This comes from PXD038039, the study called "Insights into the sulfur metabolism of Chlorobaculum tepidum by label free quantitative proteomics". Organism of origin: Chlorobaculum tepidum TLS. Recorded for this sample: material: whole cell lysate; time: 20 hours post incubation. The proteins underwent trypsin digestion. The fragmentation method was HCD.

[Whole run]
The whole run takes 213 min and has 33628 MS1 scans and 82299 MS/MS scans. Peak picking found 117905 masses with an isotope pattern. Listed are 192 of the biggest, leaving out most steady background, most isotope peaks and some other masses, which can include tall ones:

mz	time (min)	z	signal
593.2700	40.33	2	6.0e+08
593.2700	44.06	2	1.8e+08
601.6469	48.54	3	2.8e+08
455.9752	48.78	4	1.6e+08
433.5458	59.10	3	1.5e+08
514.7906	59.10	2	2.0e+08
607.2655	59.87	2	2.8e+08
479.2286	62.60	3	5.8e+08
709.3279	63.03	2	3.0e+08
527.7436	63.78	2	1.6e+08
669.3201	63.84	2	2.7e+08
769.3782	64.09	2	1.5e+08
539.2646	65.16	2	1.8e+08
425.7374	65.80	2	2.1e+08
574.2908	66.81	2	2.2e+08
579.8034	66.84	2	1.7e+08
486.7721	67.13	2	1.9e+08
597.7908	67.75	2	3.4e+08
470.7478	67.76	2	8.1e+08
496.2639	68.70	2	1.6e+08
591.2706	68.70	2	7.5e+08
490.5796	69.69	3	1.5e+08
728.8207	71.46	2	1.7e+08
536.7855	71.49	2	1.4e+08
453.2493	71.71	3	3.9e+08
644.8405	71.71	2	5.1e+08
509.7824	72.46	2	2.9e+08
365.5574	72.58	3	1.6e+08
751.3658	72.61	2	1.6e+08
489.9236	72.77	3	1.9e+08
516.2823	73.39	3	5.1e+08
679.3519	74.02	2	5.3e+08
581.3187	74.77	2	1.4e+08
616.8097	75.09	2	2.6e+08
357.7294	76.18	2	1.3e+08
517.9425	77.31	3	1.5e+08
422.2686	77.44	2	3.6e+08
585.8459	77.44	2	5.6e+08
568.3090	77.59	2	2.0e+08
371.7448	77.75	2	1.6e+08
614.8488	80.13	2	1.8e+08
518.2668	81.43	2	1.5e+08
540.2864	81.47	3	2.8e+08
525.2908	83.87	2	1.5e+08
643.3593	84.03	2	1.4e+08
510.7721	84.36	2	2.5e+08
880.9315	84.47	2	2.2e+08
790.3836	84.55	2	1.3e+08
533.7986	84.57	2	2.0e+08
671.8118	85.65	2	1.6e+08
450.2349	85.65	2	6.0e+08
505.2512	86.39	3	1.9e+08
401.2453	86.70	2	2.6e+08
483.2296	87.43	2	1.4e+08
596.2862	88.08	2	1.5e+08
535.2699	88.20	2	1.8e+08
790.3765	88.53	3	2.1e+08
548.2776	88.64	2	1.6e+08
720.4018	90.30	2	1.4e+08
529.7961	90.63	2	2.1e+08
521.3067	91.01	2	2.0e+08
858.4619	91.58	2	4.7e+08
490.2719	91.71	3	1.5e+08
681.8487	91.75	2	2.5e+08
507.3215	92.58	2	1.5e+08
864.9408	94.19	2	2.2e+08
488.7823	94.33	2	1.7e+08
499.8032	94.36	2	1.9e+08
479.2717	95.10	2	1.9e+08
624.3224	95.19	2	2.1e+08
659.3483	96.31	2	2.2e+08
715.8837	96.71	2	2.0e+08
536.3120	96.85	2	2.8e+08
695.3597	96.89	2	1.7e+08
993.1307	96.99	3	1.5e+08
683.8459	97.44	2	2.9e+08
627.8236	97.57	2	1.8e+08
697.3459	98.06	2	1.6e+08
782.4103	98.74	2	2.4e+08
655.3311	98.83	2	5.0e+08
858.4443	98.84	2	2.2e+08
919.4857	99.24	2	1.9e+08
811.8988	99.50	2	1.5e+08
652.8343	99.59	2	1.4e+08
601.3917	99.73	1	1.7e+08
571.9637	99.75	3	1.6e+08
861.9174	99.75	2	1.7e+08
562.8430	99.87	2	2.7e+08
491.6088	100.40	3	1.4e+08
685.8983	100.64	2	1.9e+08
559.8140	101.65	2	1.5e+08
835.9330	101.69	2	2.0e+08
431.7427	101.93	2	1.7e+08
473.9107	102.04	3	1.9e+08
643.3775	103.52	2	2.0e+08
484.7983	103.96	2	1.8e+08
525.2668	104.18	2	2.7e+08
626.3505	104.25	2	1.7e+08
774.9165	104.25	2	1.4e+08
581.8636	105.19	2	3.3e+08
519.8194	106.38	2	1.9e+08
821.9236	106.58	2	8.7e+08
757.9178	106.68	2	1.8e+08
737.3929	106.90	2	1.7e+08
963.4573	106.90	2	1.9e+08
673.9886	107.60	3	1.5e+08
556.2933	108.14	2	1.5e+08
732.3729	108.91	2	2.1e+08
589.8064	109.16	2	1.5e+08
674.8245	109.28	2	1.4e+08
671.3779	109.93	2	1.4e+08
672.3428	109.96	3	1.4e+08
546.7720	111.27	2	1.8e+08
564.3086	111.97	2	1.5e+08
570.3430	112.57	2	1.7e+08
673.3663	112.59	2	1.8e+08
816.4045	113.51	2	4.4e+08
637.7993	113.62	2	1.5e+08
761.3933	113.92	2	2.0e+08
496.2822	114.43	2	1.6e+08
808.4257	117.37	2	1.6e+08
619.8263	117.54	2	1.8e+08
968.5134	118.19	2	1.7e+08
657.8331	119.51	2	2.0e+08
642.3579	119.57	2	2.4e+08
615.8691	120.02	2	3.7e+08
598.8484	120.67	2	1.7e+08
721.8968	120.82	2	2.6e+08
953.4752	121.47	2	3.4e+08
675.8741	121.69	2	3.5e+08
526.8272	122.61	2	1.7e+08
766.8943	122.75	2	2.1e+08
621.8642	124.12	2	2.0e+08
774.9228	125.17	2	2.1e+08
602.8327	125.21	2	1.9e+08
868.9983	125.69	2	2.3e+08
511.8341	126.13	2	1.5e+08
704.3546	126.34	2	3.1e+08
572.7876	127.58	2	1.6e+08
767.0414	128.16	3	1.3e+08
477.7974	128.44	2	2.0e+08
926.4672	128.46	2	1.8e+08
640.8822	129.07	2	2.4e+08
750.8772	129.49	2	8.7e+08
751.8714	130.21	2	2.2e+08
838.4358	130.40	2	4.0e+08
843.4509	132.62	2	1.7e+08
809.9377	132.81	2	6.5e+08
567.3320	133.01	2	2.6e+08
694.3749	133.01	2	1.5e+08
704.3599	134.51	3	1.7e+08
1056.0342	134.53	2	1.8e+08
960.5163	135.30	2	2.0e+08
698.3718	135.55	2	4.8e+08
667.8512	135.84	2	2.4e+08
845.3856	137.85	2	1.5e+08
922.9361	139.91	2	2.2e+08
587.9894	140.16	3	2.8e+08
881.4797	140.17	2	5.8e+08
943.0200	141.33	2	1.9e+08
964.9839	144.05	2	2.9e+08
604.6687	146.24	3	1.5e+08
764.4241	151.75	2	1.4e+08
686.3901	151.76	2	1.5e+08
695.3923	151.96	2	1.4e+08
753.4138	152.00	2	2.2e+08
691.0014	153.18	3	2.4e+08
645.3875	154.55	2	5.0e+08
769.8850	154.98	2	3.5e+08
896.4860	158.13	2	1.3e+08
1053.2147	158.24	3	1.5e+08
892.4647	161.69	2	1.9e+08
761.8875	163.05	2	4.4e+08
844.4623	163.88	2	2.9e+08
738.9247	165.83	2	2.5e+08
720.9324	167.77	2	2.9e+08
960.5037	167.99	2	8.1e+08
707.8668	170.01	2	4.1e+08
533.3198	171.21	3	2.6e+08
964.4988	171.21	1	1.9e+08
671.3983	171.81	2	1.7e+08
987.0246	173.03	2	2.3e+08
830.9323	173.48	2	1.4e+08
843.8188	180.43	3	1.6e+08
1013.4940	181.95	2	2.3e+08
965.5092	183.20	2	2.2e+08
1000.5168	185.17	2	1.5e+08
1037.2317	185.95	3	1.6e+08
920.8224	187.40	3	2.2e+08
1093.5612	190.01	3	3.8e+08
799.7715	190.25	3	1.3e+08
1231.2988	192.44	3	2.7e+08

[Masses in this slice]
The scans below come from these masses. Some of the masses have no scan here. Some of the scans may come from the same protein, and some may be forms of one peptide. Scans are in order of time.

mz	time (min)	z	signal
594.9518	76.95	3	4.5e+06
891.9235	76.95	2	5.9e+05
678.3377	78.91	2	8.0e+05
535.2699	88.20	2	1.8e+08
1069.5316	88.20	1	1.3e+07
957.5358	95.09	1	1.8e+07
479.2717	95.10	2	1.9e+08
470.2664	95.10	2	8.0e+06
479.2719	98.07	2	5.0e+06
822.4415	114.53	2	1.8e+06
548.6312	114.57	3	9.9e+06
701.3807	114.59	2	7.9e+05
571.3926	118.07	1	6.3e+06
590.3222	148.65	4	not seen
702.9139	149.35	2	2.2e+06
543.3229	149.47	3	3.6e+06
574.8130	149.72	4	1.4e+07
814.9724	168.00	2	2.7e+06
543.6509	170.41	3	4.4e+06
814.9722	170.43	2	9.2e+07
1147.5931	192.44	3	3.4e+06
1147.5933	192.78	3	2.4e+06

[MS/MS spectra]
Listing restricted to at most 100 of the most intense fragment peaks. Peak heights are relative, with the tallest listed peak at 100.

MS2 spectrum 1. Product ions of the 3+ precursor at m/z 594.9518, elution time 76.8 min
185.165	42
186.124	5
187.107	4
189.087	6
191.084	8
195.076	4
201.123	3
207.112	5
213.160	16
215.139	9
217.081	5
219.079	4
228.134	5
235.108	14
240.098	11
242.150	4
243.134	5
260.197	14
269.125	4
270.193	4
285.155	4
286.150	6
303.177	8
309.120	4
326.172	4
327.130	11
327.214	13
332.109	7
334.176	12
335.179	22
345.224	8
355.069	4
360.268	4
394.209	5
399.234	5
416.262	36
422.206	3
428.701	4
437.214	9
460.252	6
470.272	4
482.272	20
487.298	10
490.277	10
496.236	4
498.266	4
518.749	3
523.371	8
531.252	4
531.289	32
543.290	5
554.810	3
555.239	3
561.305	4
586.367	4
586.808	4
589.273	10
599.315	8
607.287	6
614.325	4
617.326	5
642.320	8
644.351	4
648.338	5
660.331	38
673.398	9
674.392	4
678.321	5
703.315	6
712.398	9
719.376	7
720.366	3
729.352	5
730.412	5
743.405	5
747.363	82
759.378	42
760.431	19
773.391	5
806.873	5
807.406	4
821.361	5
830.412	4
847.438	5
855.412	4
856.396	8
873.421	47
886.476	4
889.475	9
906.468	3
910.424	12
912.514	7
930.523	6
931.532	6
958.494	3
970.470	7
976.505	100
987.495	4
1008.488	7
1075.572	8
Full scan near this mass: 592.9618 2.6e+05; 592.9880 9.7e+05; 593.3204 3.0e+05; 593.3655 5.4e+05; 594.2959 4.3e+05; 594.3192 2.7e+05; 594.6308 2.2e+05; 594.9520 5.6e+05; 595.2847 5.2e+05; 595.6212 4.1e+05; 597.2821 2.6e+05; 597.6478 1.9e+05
Assignments: 747.363 -> y6, 873.421 -> b8, 759.378 -> b7, 660.331 -> y5, 416.262 -> y3, 531.289 -> y4, 327.214 -> b3, 910.424 -> y7, 589.273 -> precursor-NH3^3+, 490.277 -> b4, 437.214 -> b8^2+, 642.320 -> y5-H2O, 303.177 -> y2, 332.109 -> internal SED, 286.150 -> y2-NH3, 399.234 -> y3-NH3, 729.352 -> y6-H2O, 806.873 -> y13^2+, 644.351 -> b6, 428.701 -> b8-NH3^2+, 855.412 -> b8-H2O, 518.749 -> b9^2+
Proposed sequence: AVRYPGDNYSEDLQR (high, 99%)

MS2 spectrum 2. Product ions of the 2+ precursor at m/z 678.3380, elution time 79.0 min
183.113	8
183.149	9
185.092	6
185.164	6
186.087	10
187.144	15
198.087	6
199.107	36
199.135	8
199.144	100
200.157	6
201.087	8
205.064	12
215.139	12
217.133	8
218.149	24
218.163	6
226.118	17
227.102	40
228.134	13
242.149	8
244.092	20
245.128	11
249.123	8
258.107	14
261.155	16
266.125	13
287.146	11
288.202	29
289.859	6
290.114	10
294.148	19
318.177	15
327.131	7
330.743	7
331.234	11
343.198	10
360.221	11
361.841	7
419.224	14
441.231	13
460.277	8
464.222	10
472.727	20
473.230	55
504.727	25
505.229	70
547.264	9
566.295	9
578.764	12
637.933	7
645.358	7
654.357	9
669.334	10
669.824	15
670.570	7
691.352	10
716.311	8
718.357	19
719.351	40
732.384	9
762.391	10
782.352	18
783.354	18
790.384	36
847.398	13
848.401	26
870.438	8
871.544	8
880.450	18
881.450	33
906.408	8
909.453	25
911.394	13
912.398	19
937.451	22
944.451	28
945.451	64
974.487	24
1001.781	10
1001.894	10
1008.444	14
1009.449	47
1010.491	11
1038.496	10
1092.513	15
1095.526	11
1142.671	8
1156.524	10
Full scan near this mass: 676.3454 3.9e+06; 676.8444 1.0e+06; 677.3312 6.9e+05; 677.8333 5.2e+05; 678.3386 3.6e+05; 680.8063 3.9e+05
Assignments: none
Proposed sequence: no confident match

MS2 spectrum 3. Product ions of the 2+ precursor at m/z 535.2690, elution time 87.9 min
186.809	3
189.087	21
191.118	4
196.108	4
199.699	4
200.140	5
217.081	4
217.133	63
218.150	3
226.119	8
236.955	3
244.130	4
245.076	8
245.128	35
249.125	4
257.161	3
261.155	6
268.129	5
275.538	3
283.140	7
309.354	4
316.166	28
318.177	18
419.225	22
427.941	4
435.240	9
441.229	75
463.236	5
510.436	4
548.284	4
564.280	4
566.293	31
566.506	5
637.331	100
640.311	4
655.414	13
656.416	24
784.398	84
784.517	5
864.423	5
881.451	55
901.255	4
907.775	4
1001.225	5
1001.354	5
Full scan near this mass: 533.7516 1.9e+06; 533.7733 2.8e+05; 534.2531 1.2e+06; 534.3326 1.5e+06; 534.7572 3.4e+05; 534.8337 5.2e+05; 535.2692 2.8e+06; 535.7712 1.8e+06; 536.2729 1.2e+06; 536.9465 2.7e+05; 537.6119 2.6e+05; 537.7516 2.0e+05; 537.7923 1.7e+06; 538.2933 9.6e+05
Assignments: 637.331 -> y6, 784.398 -> y7, 441.229 -> y8^2+, 217.133 -> internal PF-CO, 881.451 -> y8, 245.128 -> internal PF, 566.293 -> y5, 316.166 -> internal PFA, 419.225 -> y4, 189.087 -> b2, 318.177 -> y3, 261.155 -> y2, 864.423 -> y8-NH3, 463.236 -> internal PFAF, 268.129 -> b3-H2O, 564.280 -> internal PFAFT, 548.284 -> y5-H2O, 244.130 -> y2-NH3, 249.125 -> internal FT
Proposed sequence: TSPFAFTGNK (high, 99%)

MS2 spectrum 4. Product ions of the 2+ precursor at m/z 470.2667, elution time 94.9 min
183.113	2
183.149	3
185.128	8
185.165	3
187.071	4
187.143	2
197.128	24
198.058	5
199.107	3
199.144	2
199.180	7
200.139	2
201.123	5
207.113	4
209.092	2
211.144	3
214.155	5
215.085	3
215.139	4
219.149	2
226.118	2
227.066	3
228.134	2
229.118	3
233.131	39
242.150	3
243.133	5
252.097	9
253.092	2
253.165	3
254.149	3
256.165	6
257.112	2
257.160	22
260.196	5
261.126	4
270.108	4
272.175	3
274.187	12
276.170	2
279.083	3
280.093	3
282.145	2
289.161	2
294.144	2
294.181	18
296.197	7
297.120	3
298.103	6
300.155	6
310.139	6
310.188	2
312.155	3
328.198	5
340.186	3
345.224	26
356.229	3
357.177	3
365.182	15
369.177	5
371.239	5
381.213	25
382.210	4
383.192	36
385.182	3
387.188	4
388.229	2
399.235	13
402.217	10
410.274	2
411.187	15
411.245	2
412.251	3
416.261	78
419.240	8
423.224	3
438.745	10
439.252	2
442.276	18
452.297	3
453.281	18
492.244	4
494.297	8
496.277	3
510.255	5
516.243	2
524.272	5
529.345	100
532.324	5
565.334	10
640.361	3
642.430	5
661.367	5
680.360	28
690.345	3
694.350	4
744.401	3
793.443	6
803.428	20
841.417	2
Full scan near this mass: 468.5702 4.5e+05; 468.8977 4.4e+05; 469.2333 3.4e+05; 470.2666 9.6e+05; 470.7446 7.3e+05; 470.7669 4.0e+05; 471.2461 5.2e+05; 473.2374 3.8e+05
Assignments: 529.345 -> y5, 416.261 -> y4, 383.192 -> a4, 345.224 -> y3, 257.160 -> y2-NH3, 411.187 -> b4, 399.235 -> y4-NH3, 274.187 -> y2, 300.155 -> internal DAI, 298.103 -> b3, 256.165 -> internal LAA, 328.198 -> y3-NH3, 524.272 -> b5, 642.430 -> y6, 270.108 -> a3, 242.150 -> internal AAV, 496.277 -> a5, 280.093 -> b3-H2O, 227.066 -> b2
Proposed sequence: (-18.01)-EDAILAAVR (medium, 75%); or anything else (very low, 25%)

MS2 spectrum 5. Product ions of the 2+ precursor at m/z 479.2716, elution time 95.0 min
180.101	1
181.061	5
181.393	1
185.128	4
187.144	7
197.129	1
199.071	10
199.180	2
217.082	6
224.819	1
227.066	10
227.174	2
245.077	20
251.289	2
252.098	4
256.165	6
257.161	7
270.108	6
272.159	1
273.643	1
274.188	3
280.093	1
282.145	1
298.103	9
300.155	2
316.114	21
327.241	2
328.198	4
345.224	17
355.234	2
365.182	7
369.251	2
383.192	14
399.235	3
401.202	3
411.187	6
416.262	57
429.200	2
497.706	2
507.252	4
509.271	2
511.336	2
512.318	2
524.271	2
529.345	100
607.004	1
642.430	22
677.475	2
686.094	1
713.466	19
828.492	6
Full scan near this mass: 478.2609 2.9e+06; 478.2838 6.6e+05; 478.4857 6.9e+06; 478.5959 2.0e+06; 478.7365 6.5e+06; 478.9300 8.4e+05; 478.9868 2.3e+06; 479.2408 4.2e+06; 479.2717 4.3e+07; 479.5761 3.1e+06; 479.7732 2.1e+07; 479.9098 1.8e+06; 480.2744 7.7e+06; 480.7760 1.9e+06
Assignments: 529.345 -> y5, 416.262 -> y4, 642.430 -> y6, 316.114 -> b3, 245.077 -> b2, 713.466 -> y7, 345.224 -> y3, 227.066 -> b2-H2O, 298.103 -> b3-H2O, 257.161 -> y2-NH3, 411.187 -> b4-H2O, 217.082 -> a2, 828.492 -> y8, 256.165 -> internal LAA, 185.128 -> internal AI, 328.198 -> y3-NH3, 399.235 -> y4-NH3, 401.202 -> a4, 274.188 -> y2, 512.318 -> y5-NH3, 429.200 -> b4, 227.174 -> internal IL, 524.271 -> b5-H2O, 369.251 -> internal AILA, 199.180 -> internal IL-CO, 355.234 -> internal LAAV, 300.155 -> internal DAI
Proposed sequence: EDAILAAVR (high, 99%)

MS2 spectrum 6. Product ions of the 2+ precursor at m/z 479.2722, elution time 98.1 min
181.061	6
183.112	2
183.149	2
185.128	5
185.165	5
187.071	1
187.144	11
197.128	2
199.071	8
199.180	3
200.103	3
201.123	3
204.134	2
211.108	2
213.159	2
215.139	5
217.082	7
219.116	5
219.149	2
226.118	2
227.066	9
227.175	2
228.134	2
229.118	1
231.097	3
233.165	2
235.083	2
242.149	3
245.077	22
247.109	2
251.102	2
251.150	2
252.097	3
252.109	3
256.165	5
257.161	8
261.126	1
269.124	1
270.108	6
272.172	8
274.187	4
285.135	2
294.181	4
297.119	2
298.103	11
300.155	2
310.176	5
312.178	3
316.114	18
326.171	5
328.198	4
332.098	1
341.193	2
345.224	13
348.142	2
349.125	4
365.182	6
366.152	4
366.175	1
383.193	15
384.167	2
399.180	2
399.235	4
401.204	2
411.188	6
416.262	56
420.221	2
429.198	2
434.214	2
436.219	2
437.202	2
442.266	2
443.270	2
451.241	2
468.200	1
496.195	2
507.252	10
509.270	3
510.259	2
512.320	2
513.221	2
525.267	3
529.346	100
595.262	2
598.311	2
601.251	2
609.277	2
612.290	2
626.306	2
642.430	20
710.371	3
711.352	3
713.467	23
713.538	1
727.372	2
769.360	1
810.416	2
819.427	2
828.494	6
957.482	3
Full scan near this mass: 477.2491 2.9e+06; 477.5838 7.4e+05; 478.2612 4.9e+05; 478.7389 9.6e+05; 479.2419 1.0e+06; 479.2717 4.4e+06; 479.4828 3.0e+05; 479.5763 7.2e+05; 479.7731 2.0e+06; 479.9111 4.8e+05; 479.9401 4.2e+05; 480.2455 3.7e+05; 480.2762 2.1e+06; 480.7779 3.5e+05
Same precursor as scan 5, but 3 min later. Recurring here: that scan's b4, y2, y3, y4, y5, y6, y7 and y8.
Assignments: 529.346 -> y5, 416.262 -> y4, 713.467 -> y7, 245.077 -> b2, 642.430 -> y6, 316.114 -> b3, 345.224 -> y3, 298.103 -> b3-H2O, 227.066 -> b2-H2O, 257.161 -> y2-NH3, 217.082 -> a2, 411.188 -> b4-H2O, 828.494 -> y8, 256.165 -> internal LAA, 185.128 -> internal AI, 274.187 -> y2, 399.235 -> y4-NH3, 328.198 -> y3-NH3, 199.180 -> internal IL-CO, 242.149 -> internal AAV, 512.320 -> y5-NH3, 429.198 -> b4, 401.204 -> a4, 227.175 -> internal IL, 300.155 -> internal DAI, 187.071 -> internal DA
Proposed sequence: EDAILAAVR (high, 99%)

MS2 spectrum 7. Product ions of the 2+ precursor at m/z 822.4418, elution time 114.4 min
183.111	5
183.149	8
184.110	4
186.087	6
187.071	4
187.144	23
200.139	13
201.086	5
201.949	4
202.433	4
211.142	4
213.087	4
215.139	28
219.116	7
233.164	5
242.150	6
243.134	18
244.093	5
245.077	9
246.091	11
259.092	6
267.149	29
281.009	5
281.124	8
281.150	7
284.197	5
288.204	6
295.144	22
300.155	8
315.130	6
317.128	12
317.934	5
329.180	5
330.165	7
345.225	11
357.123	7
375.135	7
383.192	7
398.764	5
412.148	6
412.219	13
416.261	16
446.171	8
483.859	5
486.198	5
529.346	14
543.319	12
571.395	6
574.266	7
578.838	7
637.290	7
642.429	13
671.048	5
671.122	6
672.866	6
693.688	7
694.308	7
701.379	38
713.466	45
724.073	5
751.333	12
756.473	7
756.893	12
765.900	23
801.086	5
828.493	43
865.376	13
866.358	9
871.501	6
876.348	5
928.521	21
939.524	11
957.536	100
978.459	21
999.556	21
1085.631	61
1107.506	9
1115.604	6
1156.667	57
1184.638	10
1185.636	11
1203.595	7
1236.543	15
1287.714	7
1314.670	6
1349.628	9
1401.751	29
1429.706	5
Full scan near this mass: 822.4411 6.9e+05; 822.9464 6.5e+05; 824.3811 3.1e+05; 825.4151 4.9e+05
Compared with scan 6, this peptide measures about 686.34 Da heavier. Shared peaks include that scan's y3, y4, y5, y6, y7 and y8.
Assignments: 957.536 -> y9, 1085.631 -> y10, 1156.667 -> y11, 713.466 -> y7, 828.493 -> y8, 701.379 -> y14^2+, 1401.751 -> y14, 215.139 -> a2, 765.900 -> y15^2+, 243.134 -> b2, 416.261 -> y4, 529.346 -> y5, 200.139 -> internal AK, 642.429 -> y6, 543.319 -> y10^2+, 756.893 -> y15-H2O^2+, 317.128 -> internal GGMA, 246.091 -> internal GGM, 939.524 -> y9-H2O, 345.225 -> y3, 245.077 -> internal ED, 300.155 -> b3, 578.838 -> y11^2+, 1287.714 -> y12, 375.135 -> internal EGGM, 242.150 -> internal AAV, 672.866 -> y13^2+, 329.180 -> internal AKE, 244.093 -> internal EGG, 187.071 -> internal EG
Proposed sequence: IEGGMAKEDAILAAVR (high, 99%)
Likely interfering peptide: TLDEGQAGDNAGLLLR/2 at m/z 821.92, with 288.204 -> y2, 330.165 -> b3, 571.395 -> y5, 756.473 -> y7, 871.501 -> y8, 928.521 -> y9, 999.556 -> y10, 1184.638 -> y12

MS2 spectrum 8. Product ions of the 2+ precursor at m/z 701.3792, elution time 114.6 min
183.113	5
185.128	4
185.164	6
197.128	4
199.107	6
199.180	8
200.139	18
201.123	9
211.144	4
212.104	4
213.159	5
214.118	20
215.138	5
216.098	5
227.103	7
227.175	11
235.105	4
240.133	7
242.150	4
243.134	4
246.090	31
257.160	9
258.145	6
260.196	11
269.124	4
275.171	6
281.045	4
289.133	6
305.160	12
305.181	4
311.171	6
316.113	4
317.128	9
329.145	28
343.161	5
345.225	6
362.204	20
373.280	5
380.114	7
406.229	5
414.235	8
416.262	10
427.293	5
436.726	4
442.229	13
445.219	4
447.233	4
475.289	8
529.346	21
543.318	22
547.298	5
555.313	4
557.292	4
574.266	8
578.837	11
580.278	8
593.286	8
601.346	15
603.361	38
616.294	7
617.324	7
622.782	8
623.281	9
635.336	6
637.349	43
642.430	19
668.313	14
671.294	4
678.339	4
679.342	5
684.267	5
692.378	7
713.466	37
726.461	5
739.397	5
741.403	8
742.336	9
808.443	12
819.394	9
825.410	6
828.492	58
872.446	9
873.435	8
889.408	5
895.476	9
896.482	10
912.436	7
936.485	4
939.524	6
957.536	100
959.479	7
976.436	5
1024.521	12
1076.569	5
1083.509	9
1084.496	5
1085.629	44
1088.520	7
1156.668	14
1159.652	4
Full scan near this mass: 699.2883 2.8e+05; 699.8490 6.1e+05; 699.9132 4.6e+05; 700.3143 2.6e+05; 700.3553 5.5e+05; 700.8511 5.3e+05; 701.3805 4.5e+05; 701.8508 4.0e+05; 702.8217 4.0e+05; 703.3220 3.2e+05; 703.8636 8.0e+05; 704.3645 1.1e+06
Compared with scan 7, this peptide measures about 242.13 Da lighter. Shared peaks include scan 7's y6, y7, y8, y9, y10, y10^2+, y11 and y11^2+.
Assignments: 957.536 -> y9, 828.492 -> y8, 1085.629 -> y10, 713.466 -> y7, 246.090 -> b3, 543.318 -> y10^2+, 529.346 -> y5, 642.430 -> y6, 1156.668 -> y11, 578.837 -> y11^2+, 416.262 -> y4, 257.160 -> y2-NH3, 317.128 -> b4, 574.266 -> b6, 692.378 -> precursor-H2O^2+, 939.524 -> y9-H2O, 289.133 -> a4, 345.225 -> y3, 316.113 -> internal EDA, 242.150 -> internal AAV, 445.219 -> b5
Proposed sequence: GGMAKEDAILAAVR (high, 99%)

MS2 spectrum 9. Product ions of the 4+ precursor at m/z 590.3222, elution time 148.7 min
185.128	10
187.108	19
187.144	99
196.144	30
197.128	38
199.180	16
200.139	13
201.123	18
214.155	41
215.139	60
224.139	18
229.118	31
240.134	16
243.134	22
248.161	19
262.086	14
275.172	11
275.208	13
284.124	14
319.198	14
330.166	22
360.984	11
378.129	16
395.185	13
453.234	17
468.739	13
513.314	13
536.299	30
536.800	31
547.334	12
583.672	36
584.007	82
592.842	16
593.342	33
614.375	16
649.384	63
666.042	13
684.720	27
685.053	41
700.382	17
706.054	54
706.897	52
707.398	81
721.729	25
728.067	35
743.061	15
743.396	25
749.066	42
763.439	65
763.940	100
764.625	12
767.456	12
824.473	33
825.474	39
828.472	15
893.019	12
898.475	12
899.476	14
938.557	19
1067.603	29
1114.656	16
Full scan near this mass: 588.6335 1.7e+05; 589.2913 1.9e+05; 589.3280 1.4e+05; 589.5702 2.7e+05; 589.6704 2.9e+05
Assignments: 215.139 -> a2, 706.054 -> y21^3+, 749.066 -> y22^3+, 243.134 -> b2, 248.161 -> y2, 700.382 -> y7-NH3, 614.375 -> y12^2+, 1114.656 -> y11, 828.472 -> y16^2+, 262.086 -> internal GGM(+15.99), 319.198 -> y3, 513.314 -> y10-H2O^2+
Proposed sequence: IEGGM(+15.99)AKEDAILAAVRDGIIATK (fairly high, 90%)

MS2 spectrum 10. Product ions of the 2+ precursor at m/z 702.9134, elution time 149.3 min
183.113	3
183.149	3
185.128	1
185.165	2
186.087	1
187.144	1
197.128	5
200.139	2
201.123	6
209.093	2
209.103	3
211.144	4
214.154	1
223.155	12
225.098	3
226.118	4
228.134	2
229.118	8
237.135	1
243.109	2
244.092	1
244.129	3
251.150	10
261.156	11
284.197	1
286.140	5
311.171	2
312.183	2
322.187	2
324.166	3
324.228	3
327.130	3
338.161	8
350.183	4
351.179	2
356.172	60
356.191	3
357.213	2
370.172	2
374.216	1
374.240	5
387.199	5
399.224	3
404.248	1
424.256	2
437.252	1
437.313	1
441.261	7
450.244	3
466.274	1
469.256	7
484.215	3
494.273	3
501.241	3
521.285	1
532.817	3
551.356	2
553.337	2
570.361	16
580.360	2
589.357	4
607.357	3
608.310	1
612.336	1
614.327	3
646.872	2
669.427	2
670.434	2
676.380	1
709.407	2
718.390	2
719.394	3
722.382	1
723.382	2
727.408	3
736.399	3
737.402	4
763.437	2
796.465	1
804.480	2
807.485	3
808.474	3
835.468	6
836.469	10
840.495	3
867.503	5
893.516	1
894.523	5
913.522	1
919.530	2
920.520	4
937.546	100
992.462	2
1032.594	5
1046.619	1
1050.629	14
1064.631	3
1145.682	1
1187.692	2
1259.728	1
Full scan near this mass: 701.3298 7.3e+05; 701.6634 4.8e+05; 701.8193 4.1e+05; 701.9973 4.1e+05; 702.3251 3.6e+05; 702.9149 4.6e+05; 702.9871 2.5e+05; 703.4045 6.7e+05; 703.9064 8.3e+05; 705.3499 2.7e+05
Assignments: 570.361 -> y5, 261.156 -> y2, 229.118 -> b2, 201.123 -> a2, 835.468 -> b8, 374.240 -> y3, 399.224 -> b4, 736.399 -> b7, 244.129 -> y2-NH3, 669.427 -> y6, 553.337 -> y5-NH3, 357.213 -> y3-NH3, 718.390 -> b7-H2O, 893.516 -> y8
Proposed sequence: LDLGLSHVPVLNK (medium, 80%); or anything else (very low, 20%)

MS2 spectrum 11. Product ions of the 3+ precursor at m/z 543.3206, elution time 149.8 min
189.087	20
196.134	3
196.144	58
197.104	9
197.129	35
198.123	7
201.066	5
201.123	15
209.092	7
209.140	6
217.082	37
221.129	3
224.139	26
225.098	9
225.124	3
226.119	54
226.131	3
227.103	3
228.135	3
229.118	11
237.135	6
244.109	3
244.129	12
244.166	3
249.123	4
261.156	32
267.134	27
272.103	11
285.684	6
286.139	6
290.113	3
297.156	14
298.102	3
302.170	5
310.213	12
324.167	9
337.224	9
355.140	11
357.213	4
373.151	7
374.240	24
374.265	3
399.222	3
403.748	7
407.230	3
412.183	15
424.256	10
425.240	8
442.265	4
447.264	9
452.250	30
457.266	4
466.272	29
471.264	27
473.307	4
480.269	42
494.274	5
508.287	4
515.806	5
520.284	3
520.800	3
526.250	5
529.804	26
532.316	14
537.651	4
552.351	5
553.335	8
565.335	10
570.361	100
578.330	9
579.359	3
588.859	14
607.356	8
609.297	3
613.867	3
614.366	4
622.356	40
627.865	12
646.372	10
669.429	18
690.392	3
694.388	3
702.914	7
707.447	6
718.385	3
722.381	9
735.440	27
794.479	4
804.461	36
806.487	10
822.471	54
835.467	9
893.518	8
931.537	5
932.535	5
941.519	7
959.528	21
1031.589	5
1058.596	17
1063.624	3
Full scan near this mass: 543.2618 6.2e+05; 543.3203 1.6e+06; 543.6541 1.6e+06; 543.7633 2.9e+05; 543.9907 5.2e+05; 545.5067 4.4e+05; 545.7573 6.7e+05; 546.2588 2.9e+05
Assignments: none
Proposed sequence: not identified

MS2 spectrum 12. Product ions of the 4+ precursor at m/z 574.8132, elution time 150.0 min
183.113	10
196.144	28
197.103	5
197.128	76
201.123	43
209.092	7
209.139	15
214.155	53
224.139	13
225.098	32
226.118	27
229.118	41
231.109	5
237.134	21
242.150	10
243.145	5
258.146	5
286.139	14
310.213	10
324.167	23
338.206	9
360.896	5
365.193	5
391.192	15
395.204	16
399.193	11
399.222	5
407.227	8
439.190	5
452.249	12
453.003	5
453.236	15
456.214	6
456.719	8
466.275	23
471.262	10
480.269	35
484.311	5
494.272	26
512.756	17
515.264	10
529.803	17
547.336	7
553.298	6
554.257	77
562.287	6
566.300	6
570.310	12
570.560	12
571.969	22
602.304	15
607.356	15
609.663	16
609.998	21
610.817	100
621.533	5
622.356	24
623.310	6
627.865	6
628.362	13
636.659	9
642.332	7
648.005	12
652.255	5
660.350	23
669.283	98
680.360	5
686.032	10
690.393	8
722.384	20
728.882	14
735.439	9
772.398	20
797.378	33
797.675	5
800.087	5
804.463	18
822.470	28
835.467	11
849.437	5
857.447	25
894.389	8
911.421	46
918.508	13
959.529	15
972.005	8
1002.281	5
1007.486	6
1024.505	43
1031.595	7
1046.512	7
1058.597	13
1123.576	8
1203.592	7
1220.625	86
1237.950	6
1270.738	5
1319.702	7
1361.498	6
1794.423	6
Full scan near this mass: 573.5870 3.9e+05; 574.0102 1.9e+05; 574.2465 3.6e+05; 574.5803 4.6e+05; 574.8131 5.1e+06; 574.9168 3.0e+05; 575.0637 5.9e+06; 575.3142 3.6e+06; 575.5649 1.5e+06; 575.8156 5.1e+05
Assignments: 610.817 -> y10^2+, 669.283 -> y5, 1220.625 -> y10, 554.257 -> y4, 197.128 -> internal VP, 214.155 -> a2, 911.421 -> y7, 201.123 -> internal LS, 1024.505 -> y8, 229.118 -> internal LD, 480.269 -> b9-H2O^2+, 797.378 -> y6, 225.098 -> internal SH, 822.470 -> b8-H2O, 857.447 -> y15^2+, 622.356 -> b6-H2O, 660.350 -> y11^2+, 324.167 -> internal SHV, 571.969 -> y15^3+, 237.134 -> internal HV, 609.998 -> y16^3+ 13C, 772.398 -> y13^2+, 529.803 -> b10-H2O^2+, 512.756 -> y8^2+, 395.204 -> internal GLSH, 609.663 -> y16^3+, 602.304 -> y10-NH3^2+, 209.139 -> internal HV-CO, 959.529 -> b9-H2O, 453.236 -> b4-NH3, 391.192 -> y3, 728.882 -> y12^2+, 286.139 -> internal DLG, 1058.597 -> b10-H2O, 628.362 -> b12-NH3^2+, 224.139 -> b2-H2O, 452.249 -> b4-H2O, 648.005 -> y17^3+, 570.310 -> precursor-H2O^4+, 570.560 -> precursor-NH3^4+, 399.193 -> y6^2+, 183.113 -> internal LS-H2O, 515.264 -> y13^3+, 242.150 -> b2, 310.213 -> internal PVL, 338.206 -> b3-NH3, 735.439 -> b7-H2O, 894.389 -> y7-NH3, 1123.576 -> y9, 1319.702 -> y11, 1203.592 -> y10-NH3, 562.287 -> y9^2+, 456.214 -> y7^2+, 627.865 -> b12-H2O^2+, 1007.486 -> y8-NH3, 652.255 -> y5-NH3, 258.146 -> internal GLS, 243.145 -> internal NK, 399.222 -> internal LDLG, 197.103 -> internal SH-CO
Proposed sequence: QILDLGLSHVPVLNKDYTDR (high, 99%)

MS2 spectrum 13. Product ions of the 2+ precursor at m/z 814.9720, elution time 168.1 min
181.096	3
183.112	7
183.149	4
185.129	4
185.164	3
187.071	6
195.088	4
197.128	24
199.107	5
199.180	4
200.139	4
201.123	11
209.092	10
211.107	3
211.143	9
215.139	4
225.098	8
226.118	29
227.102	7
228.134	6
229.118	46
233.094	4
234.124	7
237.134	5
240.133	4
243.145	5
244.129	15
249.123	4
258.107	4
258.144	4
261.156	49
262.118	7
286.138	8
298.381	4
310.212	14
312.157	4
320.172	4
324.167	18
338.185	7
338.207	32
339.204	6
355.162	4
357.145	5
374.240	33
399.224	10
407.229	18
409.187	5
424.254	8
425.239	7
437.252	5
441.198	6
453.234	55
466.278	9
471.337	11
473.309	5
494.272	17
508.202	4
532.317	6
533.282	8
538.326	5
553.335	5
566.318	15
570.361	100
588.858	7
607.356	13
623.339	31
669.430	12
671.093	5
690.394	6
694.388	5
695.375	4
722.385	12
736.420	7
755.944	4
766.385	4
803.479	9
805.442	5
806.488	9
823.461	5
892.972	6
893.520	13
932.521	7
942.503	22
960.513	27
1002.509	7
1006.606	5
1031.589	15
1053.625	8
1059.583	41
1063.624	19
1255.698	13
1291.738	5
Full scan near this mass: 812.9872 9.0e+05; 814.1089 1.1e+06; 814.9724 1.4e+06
Assignments: 570.361 -> y5, 453.234 -> b4, 261.156 -> y2, 229.118 -> internal LD, 1059.583 -> b10, 374.240 -> y3, 338.207 -> b3, 623.339 -> b6, 960.513 -> b9, 197.128 -> a2, 942.503 -> b9-H2O, 1063.624 -> y10, 324.167 -> internal SHV, 244.129 -> y2-NH3, 566.318 -> b5, 1031.589 -> a10, 310.212 -> a3, 893.520 -> y8, 1255.698 -> b12, 669.430 -> y6, 201.123 -> internal LS, 399.224 -> internal LDLG, 806.488 -> y7, 286.138 -> internal DLG, 225.098 -> internal SH, 424.254 -> internal PVLN, 425.239 -> a4, 183.112 -> internal LS-H2O, 338.185 -> internal LSH, 588.858 -> y11^2+, 736.420 -> b7, 932.521 -> a9, 532.317 -> y10^2+, 228.134 -> internal LN, 538.326 -> a5, 823.461 -> b8, 1006.606 -> y9, 1291.738 -> y12, 473.309 -> y4, 805.442 -> b8-H2O, 243.145 -> y2-H2O, 437.252 -> internal LSHV, 237.134 -> internal HV, 553.335 -> y5-NH3, 200.139 -> internal LN-CO, 258.144 -> internal GLS, 320.172 -> internal LSH-H2O, 240.133 -> internal GLS-H2O
Proposed sequence: (-17.03)-QILDLGLSHVPVLNK (high, 99%)

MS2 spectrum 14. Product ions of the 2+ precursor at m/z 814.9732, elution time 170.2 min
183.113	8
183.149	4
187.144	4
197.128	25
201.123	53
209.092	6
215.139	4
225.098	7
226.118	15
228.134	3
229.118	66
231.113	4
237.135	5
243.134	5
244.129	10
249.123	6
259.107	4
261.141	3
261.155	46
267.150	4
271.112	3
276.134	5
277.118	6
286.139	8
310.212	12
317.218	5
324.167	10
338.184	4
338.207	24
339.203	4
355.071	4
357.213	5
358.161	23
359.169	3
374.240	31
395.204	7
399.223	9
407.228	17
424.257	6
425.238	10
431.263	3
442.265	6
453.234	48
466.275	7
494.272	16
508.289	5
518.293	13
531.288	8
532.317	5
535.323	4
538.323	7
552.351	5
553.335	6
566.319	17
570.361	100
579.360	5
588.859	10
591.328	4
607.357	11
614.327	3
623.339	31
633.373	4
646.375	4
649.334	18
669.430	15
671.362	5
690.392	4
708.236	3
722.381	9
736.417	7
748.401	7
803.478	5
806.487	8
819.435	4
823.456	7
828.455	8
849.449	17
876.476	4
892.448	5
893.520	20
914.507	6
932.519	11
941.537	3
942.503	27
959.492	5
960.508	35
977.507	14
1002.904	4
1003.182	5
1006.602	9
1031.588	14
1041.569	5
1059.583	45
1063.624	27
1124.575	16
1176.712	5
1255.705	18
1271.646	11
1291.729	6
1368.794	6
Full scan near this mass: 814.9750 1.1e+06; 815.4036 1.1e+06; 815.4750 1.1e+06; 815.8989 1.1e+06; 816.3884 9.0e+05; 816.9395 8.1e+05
The same precursor as scan 13, but 2 min later. The peaks in common include that scan's y6, y7, y8, y9, y10, y10^2+, y11^2+ and y12.
Assignments: 570.361 -> y5, 201.123 -> internal LS, 453.234 -> b4, 261.155 -> y2, 1059.583 -> b10, 960.508 -> b9, 623.339 -> b6, 374.240 -> y3, 942.503 -> b9-H2O, 1063.624 -> y10, 197.128 -> a2, 338.207 -> b3, 893.520 -> y8, 1255.705 -> b12, 566.319 -> b5, 669.430 -> y6, 1031.588 -> a10, 310.212 -> a3, 932.519 -> a9, 425.238 -> a4, 244.129 -> y2-NH3, 324.167 -> internal SHV, 588.859 -> y11^2+, 399.223 -> internal LDLG, 1006.602 -> y9, 806.487 -> y7, 286.139 -> internal DLG, 183.113 -> internal LS-H2O, 225.098 -> internal SH, 823.456 -> b8, 395.204 -> internal GLSH, 538.323 -> a5, 736.417 -> b7, 1368.794 -> b13, 424.257 -> internal PVLN, 1291.729 -> y12, 553.335 -> y5-NH3, 357.213 -> y3-NH3, 237.135 -> internal HV, 1176.712 -> y11, 1041.569 -> b10-H2O, 532.317 -> y10^2+, 338.184 -> internal LSH, 646.375 -> y12^2+, 228.134 -> internal LN
Proposed sequence: (-17.03)-QILDLGLSHVPVLNK (high, 99%)
Likely interfering peptide: DLEFFQTVMSNGLK/2 at m/z 814.90, with 229.118 -> b2, 317.218 -> y3, 358.161 -> b3, 431.263 -> y4, 518.293 -> y5, 649.334 -> y6, 748.401 -> y7, 849.449 -> y8, 977.507 -> y9, 1124.575 -> y10, 1271.646 -> y11

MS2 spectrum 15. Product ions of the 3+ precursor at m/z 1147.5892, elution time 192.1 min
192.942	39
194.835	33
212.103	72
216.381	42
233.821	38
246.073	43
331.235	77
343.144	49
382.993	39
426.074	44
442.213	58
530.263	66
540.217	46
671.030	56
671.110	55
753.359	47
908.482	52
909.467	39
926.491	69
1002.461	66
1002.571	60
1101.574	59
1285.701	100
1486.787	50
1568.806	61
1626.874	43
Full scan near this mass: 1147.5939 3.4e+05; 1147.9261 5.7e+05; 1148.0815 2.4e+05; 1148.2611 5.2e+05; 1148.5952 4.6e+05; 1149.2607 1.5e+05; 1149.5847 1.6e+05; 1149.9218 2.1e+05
Assignments: 1285.701 -> y12, 331.235 -> y3, 926.491 -> b10, 530.263 -> b6, 1101.574 -> y10, 442.213 -> internal VPNM, 908.482 -> b10-H2O, 343.144 -> internal PNM, 909.467 -> b10-NH3
Proposed sequence: AVGSSQPISVPNMVLNTIM(+15.99)AEALDDLNAEILAK (low, 45%); or AVGSSQPISVPNM(+15.99)VLNTIMAEALDDLNAEILAK (very low, 15%); or anything else (low, 40%)
The site of the modification is ambiguous.

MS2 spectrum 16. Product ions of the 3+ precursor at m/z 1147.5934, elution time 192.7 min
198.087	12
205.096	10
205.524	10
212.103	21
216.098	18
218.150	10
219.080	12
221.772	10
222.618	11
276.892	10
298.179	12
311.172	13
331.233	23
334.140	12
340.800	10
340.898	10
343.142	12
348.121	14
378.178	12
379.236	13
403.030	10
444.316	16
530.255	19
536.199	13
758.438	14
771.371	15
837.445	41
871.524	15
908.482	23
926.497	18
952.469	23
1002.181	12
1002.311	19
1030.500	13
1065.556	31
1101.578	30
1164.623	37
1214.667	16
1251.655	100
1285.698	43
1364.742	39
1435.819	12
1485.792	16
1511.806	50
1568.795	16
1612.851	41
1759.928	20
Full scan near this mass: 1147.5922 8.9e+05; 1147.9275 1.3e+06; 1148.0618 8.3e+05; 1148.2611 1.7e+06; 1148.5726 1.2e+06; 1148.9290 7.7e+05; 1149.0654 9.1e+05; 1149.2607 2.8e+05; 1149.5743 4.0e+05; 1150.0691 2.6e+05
Assignments: 1285.698 -> y12, 1101.578 -> y10, 331.233 -> y3, 908.482 -> b10-H2O, 530.255 -> b6, 926.497 -> b10, 1485.792 -> y14, 1214.667 -> y11, 444.316 -> y4, 871.524 -> y8, 758.438 -> y7, 348.121 -> internal M(+15.99)AE, 311.172 -> internal VPN, 343.142 -> internal PNM, 218.150 -> y2
Proposed sequence: AVGSSQPISVPNMVLNTIM(+15.99)AEALDDLNAEILAK (low, 60%); or AVGSSQPISVPNM(+15.99)VLNTIMAEALDDLNAEILAK (very low, 25%)
The site of the modification is ambiguous.

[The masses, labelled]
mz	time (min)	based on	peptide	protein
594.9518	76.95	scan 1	AVRYPGDNYSEDLQR	glnA
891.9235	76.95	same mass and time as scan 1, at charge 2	AVRYPGDNYSEDLQR	glnA
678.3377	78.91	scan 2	unlabelled	-
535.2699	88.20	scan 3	TSPFAFTGNK	glnA
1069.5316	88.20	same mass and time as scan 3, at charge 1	TSPFAFTGNK	glnA
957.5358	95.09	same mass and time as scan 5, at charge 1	EDAILAAVR	glnA
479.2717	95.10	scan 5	EDAILAAVR	glnA
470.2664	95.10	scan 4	(-18.01)-EDAILAAVR (uncertain)	glnA, if the peptide is right
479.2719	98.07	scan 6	EDAILAAVR	glnA
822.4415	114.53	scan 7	IEGGMAKEDAILAAVR	glnA
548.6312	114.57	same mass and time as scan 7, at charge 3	IEGGMAKEDAILAAVR	glnA
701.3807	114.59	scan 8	GGMAKEDAILAAVR	glnA
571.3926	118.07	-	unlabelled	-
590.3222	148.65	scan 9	IEGGM(+15.99)AKEDAILAAVRDGIIATK	glnA
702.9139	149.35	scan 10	LDLGLSHVPVLNK (uncertain)	glnA, if the peptide is right
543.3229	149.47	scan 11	unlabelled	-
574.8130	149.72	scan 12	QILDLGLSHVPVLNKDYTDR	glnA
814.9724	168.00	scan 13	(-17.03)-QILDLGLSHVPVLNK	glnA
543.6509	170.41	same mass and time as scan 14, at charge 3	(-17.03)-QILDLGLSHVPVLNK	glnA
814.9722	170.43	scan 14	(-17.03)-QILDLGLSHVPVLNK	glnA
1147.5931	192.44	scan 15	AVGSSQPISVPNMVLNTIM(+15.99)AEALDDLNAEILAK (only a guess)	glnA, if the peptide is right
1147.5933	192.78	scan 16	AVGSSQPISVPNMVLNTIM(+15.99)AEALDDLNAEILAK (site uncertain)	glnA

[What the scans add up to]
- Scans 1, 3, 5, 6, 7, 8, 9, 12, 13, 14 and 16: 9 peptides of Glutamine synthetase (glnA, Q8KCK4). These scans cover residues 423-442, 445-454 and 459-529 of its 714 residues. Scans 4, 10 and 15 may belong here too.